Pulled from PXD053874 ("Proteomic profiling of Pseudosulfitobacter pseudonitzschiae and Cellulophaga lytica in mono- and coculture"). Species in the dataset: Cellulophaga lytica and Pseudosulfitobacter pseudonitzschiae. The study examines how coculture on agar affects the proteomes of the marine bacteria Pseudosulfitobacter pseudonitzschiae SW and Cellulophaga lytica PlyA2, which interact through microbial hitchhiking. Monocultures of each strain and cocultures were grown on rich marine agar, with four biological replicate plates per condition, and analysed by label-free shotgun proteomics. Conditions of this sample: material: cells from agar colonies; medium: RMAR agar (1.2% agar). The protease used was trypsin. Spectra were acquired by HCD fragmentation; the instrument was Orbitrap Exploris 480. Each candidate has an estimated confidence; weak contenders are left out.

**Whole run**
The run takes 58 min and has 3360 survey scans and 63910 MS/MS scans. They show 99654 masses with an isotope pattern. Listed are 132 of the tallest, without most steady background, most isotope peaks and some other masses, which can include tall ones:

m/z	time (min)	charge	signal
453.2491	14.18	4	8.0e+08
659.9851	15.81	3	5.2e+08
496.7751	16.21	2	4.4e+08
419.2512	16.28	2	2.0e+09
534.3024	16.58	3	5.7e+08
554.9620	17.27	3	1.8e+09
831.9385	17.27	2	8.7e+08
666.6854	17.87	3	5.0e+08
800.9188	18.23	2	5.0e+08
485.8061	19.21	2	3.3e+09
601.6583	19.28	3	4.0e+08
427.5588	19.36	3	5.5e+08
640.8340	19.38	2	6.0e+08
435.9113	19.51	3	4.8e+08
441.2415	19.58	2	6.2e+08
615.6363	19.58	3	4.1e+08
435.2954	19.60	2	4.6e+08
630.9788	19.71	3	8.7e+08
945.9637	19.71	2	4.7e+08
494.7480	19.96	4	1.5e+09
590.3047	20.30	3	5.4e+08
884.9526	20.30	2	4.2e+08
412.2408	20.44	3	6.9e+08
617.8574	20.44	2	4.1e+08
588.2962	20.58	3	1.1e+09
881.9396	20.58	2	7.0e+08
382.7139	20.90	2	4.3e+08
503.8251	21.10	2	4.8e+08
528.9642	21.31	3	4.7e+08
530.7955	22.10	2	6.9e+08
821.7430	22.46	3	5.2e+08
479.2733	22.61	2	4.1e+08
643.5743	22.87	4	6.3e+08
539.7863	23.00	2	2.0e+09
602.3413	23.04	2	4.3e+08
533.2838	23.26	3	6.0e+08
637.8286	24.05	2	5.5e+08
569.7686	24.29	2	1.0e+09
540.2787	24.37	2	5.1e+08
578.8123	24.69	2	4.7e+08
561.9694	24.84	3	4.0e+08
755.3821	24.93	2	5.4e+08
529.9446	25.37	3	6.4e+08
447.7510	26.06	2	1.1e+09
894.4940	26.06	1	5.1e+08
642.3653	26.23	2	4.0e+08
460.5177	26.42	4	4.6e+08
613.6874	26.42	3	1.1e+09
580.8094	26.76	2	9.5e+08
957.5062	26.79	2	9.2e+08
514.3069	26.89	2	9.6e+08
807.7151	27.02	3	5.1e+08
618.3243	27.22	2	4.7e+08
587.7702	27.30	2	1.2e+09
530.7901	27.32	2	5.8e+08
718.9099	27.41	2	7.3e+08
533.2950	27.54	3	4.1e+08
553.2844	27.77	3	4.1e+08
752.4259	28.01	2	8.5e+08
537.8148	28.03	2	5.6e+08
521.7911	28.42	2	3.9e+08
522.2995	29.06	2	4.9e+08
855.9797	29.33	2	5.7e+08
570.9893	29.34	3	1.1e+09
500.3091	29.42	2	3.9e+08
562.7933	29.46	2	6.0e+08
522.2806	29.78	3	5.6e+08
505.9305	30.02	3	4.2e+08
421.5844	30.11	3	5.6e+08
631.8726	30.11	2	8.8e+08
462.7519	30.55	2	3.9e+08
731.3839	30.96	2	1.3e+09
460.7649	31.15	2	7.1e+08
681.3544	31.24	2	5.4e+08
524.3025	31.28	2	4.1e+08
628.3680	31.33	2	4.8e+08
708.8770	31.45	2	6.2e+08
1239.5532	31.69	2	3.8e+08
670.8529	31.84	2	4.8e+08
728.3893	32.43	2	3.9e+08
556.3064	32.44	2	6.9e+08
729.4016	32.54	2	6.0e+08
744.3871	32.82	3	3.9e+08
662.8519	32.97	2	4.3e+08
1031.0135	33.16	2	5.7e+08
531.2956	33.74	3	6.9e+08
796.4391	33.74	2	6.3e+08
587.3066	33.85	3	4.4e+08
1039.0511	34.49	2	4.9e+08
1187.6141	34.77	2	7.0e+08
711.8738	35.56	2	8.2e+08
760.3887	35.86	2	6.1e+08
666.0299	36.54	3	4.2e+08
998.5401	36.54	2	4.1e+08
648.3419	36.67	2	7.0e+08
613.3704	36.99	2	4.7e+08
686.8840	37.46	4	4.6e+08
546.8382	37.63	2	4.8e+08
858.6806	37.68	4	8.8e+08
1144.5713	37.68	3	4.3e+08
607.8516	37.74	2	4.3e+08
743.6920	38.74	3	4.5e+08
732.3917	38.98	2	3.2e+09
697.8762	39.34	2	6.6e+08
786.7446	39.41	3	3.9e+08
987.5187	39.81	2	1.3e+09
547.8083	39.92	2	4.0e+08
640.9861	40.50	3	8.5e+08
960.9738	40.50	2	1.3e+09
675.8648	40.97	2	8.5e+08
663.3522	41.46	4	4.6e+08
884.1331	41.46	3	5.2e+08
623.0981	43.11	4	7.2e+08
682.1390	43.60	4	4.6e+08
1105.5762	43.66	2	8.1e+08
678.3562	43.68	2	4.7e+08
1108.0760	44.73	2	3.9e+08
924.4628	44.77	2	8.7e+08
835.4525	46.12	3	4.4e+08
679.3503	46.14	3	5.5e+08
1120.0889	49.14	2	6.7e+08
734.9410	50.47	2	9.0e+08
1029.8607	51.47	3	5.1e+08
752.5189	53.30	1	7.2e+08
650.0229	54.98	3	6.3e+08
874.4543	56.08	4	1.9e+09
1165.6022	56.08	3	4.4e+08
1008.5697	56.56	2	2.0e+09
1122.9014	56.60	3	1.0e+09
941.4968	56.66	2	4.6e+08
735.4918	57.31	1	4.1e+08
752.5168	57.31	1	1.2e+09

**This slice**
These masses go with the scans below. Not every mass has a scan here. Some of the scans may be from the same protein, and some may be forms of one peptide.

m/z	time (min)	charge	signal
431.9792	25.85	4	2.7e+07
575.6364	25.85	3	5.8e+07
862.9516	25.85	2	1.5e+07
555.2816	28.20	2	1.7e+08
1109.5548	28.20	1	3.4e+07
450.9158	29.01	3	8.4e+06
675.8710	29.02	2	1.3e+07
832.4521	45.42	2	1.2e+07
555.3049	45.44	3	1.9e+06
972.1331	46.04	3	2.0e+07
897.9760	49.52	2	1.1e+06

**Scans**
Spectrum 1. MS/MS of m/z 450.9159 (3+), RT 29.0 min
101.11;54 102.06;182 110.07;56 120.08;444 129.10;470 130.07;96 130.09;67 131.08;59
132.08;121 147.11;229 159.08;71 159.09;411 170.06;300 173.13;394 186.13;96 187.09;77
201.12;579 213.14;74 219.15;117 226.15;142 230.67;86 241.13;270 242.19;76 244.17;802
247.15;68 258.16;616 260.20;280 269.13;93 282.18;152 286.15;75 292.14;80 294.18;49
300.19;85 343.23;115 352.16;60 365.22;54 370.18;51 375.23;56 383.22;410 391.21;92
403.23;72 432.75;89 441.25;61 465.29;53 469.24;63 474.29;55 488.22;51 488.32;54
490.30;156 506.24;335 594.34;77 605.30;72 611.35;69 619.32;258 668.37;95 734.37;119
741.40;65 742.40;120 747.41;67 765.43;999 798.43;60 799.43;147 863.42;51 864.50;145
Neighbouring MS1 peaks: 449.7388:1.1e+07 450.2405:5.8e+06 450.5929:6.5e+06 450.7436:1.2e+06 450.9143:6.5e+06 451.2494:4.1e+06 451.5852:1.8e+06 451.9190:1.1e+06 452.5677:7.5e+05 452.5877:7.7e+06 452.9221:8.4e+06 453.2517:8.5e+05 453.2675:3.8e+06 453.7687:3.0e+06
Matches:
1) IKFVEDEFVPK (99%)
Marked peaks: {"101.11": "immonium K", "102.06": "immonium E", "120.08": "immonium F", "129.10": "y1-H2O", "130.09": "y1-NH3", "147.11": "y1", "186.13": "b3-H2O++", "226.15": "y2-H2O", "242.19": "b2", "244.17": "y2", "343.23": "y3", "488.32": "b4", "490.30": "y4", "734.37": "y6", "863.42": "y7"}

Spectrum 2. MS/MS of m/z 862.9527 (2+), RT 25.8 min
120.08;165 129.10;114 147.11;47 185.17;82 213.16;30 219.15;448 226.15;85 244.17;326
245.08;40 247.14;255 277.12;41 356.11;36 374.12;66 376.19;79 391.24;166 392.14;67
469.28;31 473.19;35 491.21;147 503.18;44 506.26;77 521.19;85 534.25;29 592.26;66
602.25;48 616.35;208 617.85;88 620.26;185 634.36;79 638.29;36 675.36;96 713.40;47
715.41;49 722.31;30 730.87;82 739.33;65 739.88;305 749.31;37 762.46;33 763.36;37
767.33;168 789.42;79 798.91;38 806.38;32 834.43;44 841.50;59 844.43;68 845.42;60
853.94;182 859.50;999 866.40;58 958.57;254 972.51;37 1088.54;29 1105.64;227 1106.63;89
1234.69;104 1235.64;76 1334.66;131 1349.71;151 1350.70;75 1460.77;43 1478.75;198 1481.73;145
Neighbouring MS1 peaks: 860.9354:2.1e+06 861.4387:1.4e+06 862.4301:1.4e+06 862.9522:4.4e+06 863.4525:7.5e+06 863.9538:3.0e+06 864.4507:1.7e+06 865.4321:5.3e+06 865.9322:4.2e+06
Matches:
1) FVEDEFVPKKDFPK (99%)
Marked peaks: {"120.08": "immonium F", "129.10": "y1-H2O", "147.11": "y1", "219.15": "a2", "226.15": "y2-H2O", "244.17": "y2", "245.08": "ED internal", "247.14": "b2", "277.12": "EF internal", "356.11": "EDE-H2O internal", "374.12": "EDE internal", "376.19": "b3", "391.24": "y3", "392.14": "DEF internal", "469.28": "PKKD internal", "491.21": "b4", "506.26": "y4", "521.19": "EDEF internal", "592.26": "a5", "602.25": "b5-H2O", "616.35": "y5-H2O", "617.85": "y10++", "620.26": "b5", "634.36": "y5", "675.36": "y11++", "730.87": "y12-H2O++", "739.33": "a6", "739.88": "y12++", "749.31": "b6-H2O", "762.46": "y6", "767.33": "b6", "789.42": "y13++", "841.50": "y7-H2O", "853.94": "precursor-H2O++", "859.50": "y7", "866.40": "b7", "958.57": "y8", "1105.64": "y9", "1234.69": "y10", "1334.66": "b11", "1349.71": "y11", "1478.75": "y12", "1481.73": "b12"}

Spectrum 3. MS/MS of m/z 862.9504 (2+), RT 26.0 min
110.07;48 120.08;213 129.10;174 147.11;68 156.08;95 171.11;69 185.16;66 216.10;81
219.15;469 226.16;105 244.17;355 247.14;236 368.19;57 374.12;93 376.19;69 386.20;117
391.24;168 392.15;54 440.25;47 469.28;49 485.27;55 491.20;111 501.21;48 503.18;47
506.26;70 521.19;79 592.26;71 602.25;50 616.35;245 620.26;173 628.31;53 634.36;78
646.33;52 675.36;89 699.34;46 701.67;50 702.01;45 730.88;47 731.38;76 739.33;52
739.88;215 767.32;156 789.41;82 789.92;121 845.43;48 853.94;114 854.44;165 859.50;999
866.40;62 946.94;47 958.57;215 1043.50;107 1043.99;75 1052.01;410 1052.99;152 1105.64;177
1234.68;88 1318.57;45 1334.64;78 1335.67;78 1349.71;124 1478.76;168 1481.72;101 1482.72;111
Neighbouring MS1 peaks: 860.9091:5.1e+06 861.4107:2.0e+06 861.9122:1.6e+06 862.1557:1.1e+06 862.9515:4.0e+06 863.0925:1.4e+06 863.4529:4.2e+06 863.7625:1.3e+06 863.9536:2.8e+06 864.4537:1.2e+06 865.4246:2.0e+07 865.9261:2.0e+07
Same precursor as scan 2 and at about the same time. Recurring here: that scan's y8, y9, y10, y11, y11++, y12, y12++ and y13++.
Matches:
1) FVEDEFVPKKDFPK (99%)
Marked peaks: {"120.08": "immonium F", "129.10": "y1-H2O", "147.11": "y1", "219.15": "a2", "226.16": "y2-H2O", "244.17": "y2", "247.14": "b2", "374.12": "EDE internal", "376.19": "b3", "391.24": "y3", "392.15": "DEF internal", "469.28": "PKKD internal", "506.26": "y4", "521.19": "EDEF internal", "592.26": "a5", "602.25": "b5-H2O", "616.35": "y5-H2O", "620.26": "b5", "634.36": "y5", "675.36": "y11++", "730.88": "y12-H2O++", "731.38": "y12-H2O++ isotope", "739.33": "a6", "739.88": "y12++", "767.32": "b6", "789.41": "y13++", "789.92": "y13++ isotope", "853.94": "precursor-H2O++", "854.44": "precursor-NH3++", "859.50": "y7", "866.40": "b7", "958.57": "y8", "1105.64": "y9", "1234.68": "y10", "1349.71": "y11", "1478.76": "y12", "1481.72": "b12", "1482.72": "b12 isotope"}

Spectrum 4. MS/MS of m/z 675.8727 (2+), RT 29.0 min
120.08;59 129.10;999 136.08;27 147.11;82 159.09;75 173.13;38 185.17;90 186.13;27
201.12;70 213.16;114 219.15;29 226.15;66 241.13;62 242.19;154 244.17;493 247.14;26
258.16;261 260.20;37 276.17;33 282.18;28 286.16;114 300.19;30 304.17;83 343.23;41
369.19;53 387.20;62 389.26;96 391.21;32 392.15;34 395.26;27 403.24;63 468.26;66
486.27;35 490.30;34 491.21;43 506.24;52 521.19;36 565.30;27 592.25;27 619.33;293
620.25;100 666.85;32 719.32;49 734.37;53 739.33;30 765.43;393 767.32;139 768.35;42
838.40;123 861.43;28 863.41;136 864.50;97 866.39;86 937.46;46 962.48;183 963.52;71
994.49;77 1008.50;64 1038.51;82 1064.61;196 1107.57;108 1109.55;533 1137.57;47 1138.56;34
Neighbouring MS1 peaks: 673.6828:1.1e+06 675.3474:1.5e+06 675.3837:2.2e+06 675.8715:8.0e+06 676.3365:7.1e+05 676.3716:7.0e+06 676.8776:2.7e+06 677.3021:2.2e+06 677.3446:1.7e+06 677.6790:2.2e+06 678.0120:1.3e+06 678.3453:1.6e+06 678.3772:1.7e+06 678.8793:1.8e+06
Same neutral mass as scan 1, in a different charge state and at about the same time. Recurring here: that scan's b2, y1, y2, y3, y4, y6 and y7.
Matches:
1) IKFVEDEFVPK (99%)
Marked peaks: {"120.08": "immonium F", "129.10": "y1-H2O", "147.11": "y1", "226.15": "y2-H2O", "242.19": "b2", "244.17": "y2", "343.23": "y3", "389.26": "b3", "392.15": "DEF internal", "490.30": "y4", "491.21": "FVED internal", "521.19": "EDEF internal", "619.33": "y10++", "734.37": "y6", "861.43": "b7", "863.41": "y7", "962.48": "y8", "1008.50": "b8", "1107.57": "b9", "1109.55": "y9"}

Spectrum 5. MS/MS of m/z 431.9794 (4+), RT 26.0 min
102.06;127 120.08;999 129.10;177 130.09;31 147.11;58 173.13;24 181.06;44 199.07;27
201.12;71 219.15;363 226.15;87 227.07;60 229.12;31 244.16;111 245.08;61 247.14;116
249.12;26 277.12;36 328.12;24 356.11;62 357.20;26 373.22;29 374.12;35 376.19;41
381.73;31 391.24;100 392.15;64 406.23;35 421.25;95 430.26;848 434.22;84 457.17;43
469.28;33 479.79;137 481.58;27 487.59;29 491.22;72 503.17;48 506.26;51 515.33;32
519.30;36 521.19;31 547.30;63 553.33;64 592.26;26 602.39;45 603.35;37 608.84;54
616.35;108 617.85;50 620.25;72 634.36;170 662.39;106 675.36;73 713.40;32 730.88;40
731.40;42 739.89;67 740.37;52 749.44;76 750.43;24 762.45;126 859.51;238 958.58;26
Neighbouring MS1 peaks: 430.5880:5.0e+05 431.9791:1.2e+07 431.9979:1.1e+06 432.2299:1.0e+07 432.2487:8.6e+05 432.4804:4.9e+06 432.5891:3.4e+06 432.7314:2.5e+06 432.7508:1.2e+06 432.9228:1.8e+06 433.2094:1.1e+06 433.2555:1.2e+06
Same neutral mass as scan 3, at another charge and at about the same time. Shared peaks include that scan's y2, y3, y4, y5, y7, y8, y11++ and y12++.
Matches:
1) FVEDEFVPKKDFPK (99%)
Marked peaks: {"102.06": "immonium E", "120.08": "immonium F", "129.10": "y1-H2O", "130.09": "y1-NH3", "147.11": "y1", "201.12": "VE-CO internal", "219.15": "a2", "226.15": "y2-H2O", "227.07": "ED-H2O internal", "229.12": "VE internal", "244.16": "y2", "245.08": "ED internal", "247.14": "b2", "249.12": "EF-CO internal", "277.12": "EF internal", "356.11": "EDE-H2O internal", "373.22": "y6-NH3++", "374.12": "EDE internal", "376.19": "b3", "381.73": "y6++", "391.24": "y3", "392.15": "DEF internal", "421.25": "y7-H2O++", "430.26": "y7++", "469.28": "PKKD internal", "479.79": "y8++", "491.22": "b4", "506.26": "y4", "519.30": "KKDF internal", "521.19": "EDEF internal", "553.33": "y9++", "592.26": "a5", "608.84": "y10-H2O++", "616.35": "y5-H2O", "617.85": "y10++", "620.25": "b5", "634.36": "y5", "675.36": "y11++", "713.40": "PKKDFP internal", "730.88": "y12-H2O++", "739.89": "y12++", "762.45": "y6", "859.51": "y7", "958.58": "y8"}

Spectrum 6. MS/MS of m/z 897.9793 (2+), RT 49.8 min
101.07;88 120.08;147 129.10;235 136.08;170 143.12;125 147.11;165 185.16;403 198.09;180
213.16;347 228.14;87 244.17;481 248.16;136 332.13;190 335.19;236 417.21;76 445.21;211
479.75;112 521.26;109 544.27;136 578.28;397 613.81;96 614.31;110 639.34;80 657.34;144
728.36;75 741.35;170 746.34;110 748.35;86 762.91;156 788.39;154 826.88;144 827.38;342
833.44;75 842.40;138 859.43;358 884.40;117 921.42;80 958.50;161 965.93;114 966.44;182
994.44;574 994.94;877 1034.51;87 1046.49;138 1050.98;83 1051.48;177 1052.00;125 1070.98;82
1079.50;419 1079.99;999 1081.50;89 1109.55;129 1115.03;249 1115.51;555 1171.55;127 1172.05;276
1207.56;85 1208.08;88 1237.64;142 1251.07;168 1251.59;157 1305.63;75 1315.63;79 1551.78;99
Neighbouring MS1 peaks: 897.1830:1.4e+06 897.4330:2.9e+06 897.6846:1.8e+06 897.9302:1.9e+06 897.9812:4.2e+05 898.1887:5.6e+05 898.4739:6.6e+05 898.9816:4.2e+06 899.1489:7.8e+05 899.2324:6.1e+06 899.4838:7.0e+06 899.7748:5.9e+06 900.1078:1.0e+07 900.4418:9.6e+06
Against scan 4, the neutral mass is about 444.21 Da heavier. Shared peaks include that scan's y1, y2 and y9. Moved by the same mass: scan 4's b7 to 1305.63 (b11 here), b9 to 1551.78 (b13 here).
Matches:
1) MEALIKFVEDEFVPK (90%)
Marked peaks: {"120.08": "immonium F", "129.10": "y1-H2O", "147.11": "y1", "244.17": "y2", "332.13": "b3", "445.21": "b4", "1109.55": "y9", "1237.64": "y10", "1305.63": "b11", "1551.78": "b13"}
Likely also present: VLESDLMAVQSALAGIGYDTGRYEGFTYGGESTK [z=4] - b2 213.16, y2 248.16, y3 335.19, y5 521.26, b6 657.34, y7 741.35, b7 788.39, b8 859.43, b9 958.50, y10 1046.49

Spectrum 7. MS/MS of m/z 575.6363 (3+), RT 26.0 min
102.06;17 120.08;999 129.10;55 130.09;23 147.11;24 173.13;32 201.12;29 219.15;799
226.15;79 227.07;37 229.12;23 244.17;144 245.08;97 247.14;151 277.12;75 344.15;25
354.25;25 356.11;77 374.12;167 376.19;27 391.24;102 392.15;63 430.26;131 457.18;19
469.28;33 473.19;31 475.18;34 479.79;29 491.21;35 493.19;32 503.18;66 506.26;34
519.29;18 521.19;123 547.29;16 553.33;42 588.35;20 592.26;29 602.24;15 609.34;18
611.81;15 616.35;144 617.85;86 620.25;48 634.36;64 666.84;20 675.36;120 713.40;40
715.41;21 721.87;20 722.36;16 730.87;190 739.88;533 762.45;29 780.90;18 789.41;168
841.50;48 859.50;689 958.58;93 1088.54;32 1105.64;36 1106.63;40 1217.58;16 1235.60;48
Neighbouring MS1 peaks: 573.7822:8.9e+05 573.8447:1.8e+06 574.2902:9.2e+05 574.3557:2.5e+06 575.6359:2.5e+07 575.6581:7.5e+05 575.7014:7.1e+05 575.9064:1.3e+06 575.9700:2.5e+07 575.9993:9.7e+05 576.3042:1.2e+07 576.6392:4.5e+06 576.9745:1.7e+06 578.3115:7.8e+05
The same neutral mass as scan 3, in a different charge state and at about the same time. The peaks in common include scan 3's y4, y5, y7, y8, y9, y11++, y12++ and y13++.
Matches:
1) FVEDEFVPKKDFPK (99%)
Marked peaks: {"102.06": "immonium E", "120.08": "immonium F", "129.10": "y1-H2O", "130.09": "y1-NH3", "147.11": "y1", "201.12": "VE-CO internal", "219.15": "a2", "226.15": "y2-H2O", "227.07": "ED-H2O internal", "229.12": "VE internal", "244.17": "y2", "245.08": "ED internal", "247.14": "b2", "277.12": "EF internal", "344.15": "VED internal", "354.25": "PKK internal", "356.11": "EDE-H2O internal", "374.12": "EDE internal", "376.19": "b3", "391.24": "y3", "392.15": "DEF internal", "430.26": "y7++", "469.28": "PKKD internal", "473.19": "VEDE internal", "479.79": "y8++", "491.21": "b4", "506.26": "y4", "519.29": "KKDF internal", "521.19": "EDEF internal", "553.33": "y9++", "592.26": "a5", "602.24": "b5-H2O", "616.35": "y5-H2O", "617.85": "y10++", "620.25": "b5", "634.36": "y5", "666.84": "y11-NH3++", "675.36": "y11++", "713.40": "PKKDFP internal", "730.87": "y12-H2O++", "739.88": "y12++", "762.45": "y6", "780.90": "b13-H2O++", "789.41": "y13++", "841.50": "y7-H2O", "859.50": "y7", "958.58": "y8", "1105.64": "y9"}

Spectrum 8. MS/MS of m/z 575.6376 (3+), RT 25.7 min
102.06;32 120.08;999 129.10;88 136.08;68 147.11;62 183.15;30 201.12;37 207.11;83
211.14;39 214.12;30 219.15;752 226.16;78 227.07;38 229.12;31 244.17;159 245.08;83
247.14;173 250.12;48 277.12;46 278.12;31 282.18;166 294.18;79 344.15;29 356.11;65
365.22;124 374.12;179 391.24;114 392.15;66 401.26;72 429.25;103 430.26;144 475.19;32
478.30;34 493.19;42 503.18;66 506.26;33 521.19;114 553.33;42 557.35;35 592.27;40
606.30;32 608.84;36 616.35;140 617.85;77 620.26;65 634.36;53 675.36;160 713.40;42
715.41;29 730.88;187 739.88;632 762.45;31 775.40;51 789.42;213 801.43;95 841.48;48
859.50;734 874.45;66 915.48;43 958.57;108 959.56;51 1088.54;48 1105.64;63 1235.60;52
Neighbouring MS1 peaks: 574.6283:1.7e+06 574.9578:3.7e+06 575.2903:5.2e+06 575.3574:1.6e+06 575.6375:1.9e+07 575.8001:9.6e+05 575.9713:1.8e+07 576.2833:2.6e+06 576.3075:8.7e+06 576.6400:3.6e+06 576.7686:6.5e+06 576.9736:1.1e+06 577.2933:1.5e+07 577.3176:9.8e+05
The same neutral mass as scan 2, at another charge and at about the same time. Shared peaks include scan 2's y6, y7, y8, y9, y10++, y11++, y12++ and y13++.
Matches:
1) FVEDEFVPKKDFPK (99%)
Marked peaks: {"102.06": "immonium E", "120.08": "immonium F", "129.10": "y1-H2O", "147.11": "y1", "201.12": "VE-CO internal", "219.15": "a2", "226.16": "y2-H2O", "227.07": "ED-H2O internal", "229.12": "VE internal", "244.17": "y2", "245.08": "ED internal", "247.14": "b2", "277.12": "EF internal", "344.15": "VED internal", "356.11": "EDE-H2O internal", "374.12": "EDE internal", "391.24": "y3", "392.15": "DEF internal", "430.26": "y7++", "506.26": "y4", "521.19": "EDEF internal", "553.33": "y9++", "592.27": "a5", "608.84": "y10-H2O++", "616.35": "y5-H2O", "617.85": "y10++", "620.26": "b5", "634.36": "y5", "675.36": "y11++", "713.40": "PKKDFP internal", "730.88": "y12-H2O++", "739.88": "y12++", "762.45": "y6", "789.42": "y13++", "859.50": "y7", "958.57": "y8", "1105.64": "y9"}

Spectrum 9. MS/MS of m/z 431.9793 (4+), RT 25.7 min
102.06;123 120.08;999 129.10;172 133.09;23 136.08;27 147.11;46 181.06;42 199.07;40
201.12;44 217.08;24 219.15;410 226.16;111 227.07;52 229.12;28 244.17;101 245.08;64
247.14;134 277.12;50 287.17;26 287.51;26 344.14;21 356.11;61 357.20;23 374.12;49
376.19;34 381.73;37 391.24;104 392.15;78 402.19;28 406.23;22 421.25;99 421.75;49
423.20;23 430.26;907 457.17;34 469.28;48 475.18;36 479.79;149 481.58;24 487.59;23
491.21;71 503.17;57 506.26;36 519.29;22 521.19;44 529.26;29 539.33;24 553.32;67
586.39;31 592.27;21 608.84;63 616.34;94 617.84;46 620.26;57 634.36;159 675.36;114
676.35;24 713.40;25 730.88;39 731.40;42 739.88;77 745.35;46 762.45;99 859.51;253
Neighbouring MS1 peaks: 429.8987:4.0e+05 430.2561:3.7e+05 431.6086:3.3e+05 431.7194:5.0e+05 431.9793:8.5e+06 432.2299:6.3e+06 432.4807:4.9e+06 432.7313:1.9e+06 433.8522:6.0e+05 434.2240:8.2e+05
Same precursor as scan 5 and at about the same time. The peaks in common include that scan's y6++, y7, y7++, y8++, y9++, y10++, y11++ and y12++.
Matches:
1) FVEDEFVPKKDFPK (99%)
Marked peaks: {"102.06": "immonium E", "120.08": "immonium F", "129.10": "y1-H2O", "147.11": "y1", "201.12": "VE-CO internal", "217.08": "ED-CO internal", "219.15": "a2", "226.16": "y2-H2O", "227.07": "ED-H2O internal", "229.12": "VE internal", "244.17": "y2", "245.08": "ED internal", "247.14": "b2", "277.12": "EF internal", "287.17": "y7+++", "287.51": "y7+++ isotope", "344.14": "VED internal", "356.11": "EDE-H2O internal", "374.12": "EDE internal", "376.19": "b3", "381.73": "y6++", "391.24": "y3", "392.15": "DEF internal", "421.25": "y7-H2O++", "421.75": "y7-NH3++", "430.26": "y7++", "469.28": "PKKD internal", "479.79": "y8++", "491.21": "b4", "506.26": "y4", "519.29": "KKDF internal", "521.19": "EDEF internal", "553.32": "y9++", "592.27": "a5", "608.84": "y10-H2O++", "616.34": "y5-H2O", "617.84": "y10++", "620.26": "b5", "634.36": "y5", "675.36": "y11++", "713.40": "PKKDFP internal", "730.88": "y12-H2O++", "739.88": "y12++", "762.45": "y6", "859.51": "y7"}

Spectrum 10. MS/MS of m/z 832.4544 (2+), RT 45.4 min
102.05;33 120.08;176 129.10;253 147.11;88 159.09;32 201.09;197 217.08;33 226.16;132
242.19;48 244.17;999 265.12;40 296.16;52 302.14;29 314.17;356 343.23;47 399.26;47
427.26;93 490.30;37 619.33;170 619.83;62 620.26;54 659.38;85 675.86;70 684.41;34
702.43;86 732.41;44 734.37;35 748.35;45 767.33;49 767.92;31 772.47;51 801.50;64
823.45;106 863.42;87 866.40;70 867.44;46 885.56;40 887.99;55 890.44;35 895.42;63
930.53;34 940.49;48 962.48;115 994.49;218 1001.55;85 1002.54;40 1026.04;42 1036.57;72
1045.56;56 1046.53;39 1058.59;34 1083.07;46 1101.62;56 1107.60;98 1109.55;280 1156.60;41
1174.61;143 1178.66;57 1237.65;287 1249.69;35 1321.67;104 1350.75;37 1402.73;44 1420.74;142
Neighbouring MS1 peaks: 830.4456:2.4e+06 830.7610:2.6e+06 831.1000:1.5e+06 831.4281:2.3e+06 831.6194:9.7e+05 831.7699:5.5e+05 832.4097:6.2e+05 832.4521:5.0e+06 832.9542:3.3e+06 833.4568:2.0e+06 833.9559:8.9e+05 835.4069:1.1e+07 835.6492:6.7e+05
Against scan 6, this peptide measures about 131.05 Da lighter. Shared peaks include that scan's y1, y2, y9 and y10. Shifted by that mass: scan 6's b11 to 1174.61 (b10 here), b13 to 1420.74 (b12 here).
Matches:
1) EALIKFVEDEFVPK (99%)
Marked peaks: {"102.05": "a1", "120.08": "immonium F", "129.10": "y1-H2O", "147.11": "y1", "201.09": "b2", "226.16": "y2-H2O", "242.19": "IK internal", "244.17": "y2", "296.16": "b3-H2O", "314.17": "b3", "343.23": "y3", "399.26": "a4", "427.26": "b4", "490.30": "y4", "619.33": "y10++", "675.86": "y11++", "684.41": "b6-H2O", "702.43": "b6", "732.41": "y12++", "734.37": "y6", "767.92": "y13++", "823.45": "precursor-H2O++", "863.42": "y7", "930.53": "b8", "962.48": "y8", "1045.56": "b9", "1109.55": "y9", "1156.60": "b10-H2O", "1174.61": "b10", "1237.65": "y10", "1321.67": "b11", "1350.75": "y11", "1402.73": "b12-H2O", "1420.74": "b12"}

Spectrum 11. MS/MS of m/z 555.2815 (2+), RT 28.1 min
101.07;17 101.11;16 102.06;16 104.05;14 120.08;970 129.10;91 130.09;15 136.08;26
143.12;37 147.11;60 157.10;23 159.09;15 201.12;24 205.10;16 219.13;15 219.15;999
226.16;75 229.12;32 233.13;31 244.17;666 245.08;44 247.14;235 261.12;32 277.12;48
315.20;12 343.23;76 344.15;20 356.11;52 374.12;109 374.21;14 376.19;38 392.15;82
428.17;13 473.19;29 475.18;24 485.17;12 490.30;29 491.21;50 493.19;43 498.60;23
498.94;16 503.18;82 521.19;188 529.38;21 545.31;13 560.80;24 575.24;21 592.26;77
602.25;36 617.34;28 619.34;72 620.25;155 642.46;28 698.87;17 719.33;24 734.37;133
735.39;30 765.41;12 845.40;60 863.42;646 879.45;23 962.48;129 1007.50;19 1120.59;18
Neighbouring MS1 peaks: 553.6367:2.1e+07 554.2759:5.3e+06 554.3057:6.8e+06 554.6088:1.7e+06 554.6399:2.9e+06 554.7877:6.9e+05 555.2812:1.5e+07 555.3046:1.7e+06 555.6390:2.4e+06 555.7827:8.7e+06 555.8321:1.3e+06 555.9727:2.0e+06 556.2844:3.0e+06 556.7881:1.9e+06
Compared with scan 1, this peptide measures about 241.18 Da lighter. The peaks in common include that scan's y1, y2, y3, y4, y6 and y7. Moved by the same mass: scan 1's b4 to 247.14 (b2 here).
Matches:
1) FVEDEFVPK (99%)
Marked peaks: {"101.11": "immonium K", "102.06": "immonium E", "120.08": "immonium F", "129.10": "y1-H2O", "130.09": "y1-NH3", "147.11": "y1", "201.12": "VE-CO internal", "219.15": "a2", "226.16": "y2-H2O", "229.12": "VE internal", "244.17": "y2", "245.08": "ED internal", "247.14": "b2", "277.12": "EF internal", "343.23": "y3", "344.15": "VED internal", "356.11": "EDE-H2O internal", "374.12": "EDE internal", "376.19": "b3", "392.15": "DEF internal", "473.19": "VEDE internal", "490.30": "y4", "491.21": "b4", "521.19": "EDEF internal", "592.26": "a5", "602.25": "b5-H2O", "619.34": "y5", "620.25": "b5", "734.37": "y6", "845.40": "y7-H2O", "863.42": "y7", "962.48": "y8"}

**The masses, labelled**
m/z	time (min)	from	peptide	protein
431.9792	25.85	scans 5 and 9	FVEDEFVPKKDFPK	rplS
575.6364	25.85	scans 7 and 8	FVEDEFVPKKDFPK	rplS
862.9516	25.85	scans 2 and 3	FVEDEFVPKKDFPK	rplS
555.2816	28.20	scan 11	FVEDEFVPK	rplS
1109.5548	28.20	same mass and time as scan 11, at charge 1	FVEDEFVPK	rplS
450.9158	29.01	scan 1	IKFVEDEFVPK	rplS
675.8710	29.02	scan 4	IKFVEDEFVPK	rplS
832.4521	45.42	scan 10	EALIKFVEDEFVPK	rplS
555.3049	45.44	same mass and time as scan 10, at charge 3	EALIKFVEDEFVPK	rplS
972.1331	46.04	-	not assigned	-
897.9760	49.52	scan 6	MEALIKFVEDEFVPK	rplS

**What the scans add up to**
- Scans 1, 2, 3, 4, 5, 6, 7, 8, 9, 10 and 11: 5 peptides of Large ribosomal subunit protein bL19 (rplS, F0RFA7). These scans cover residues 1-20 of its 116 residues.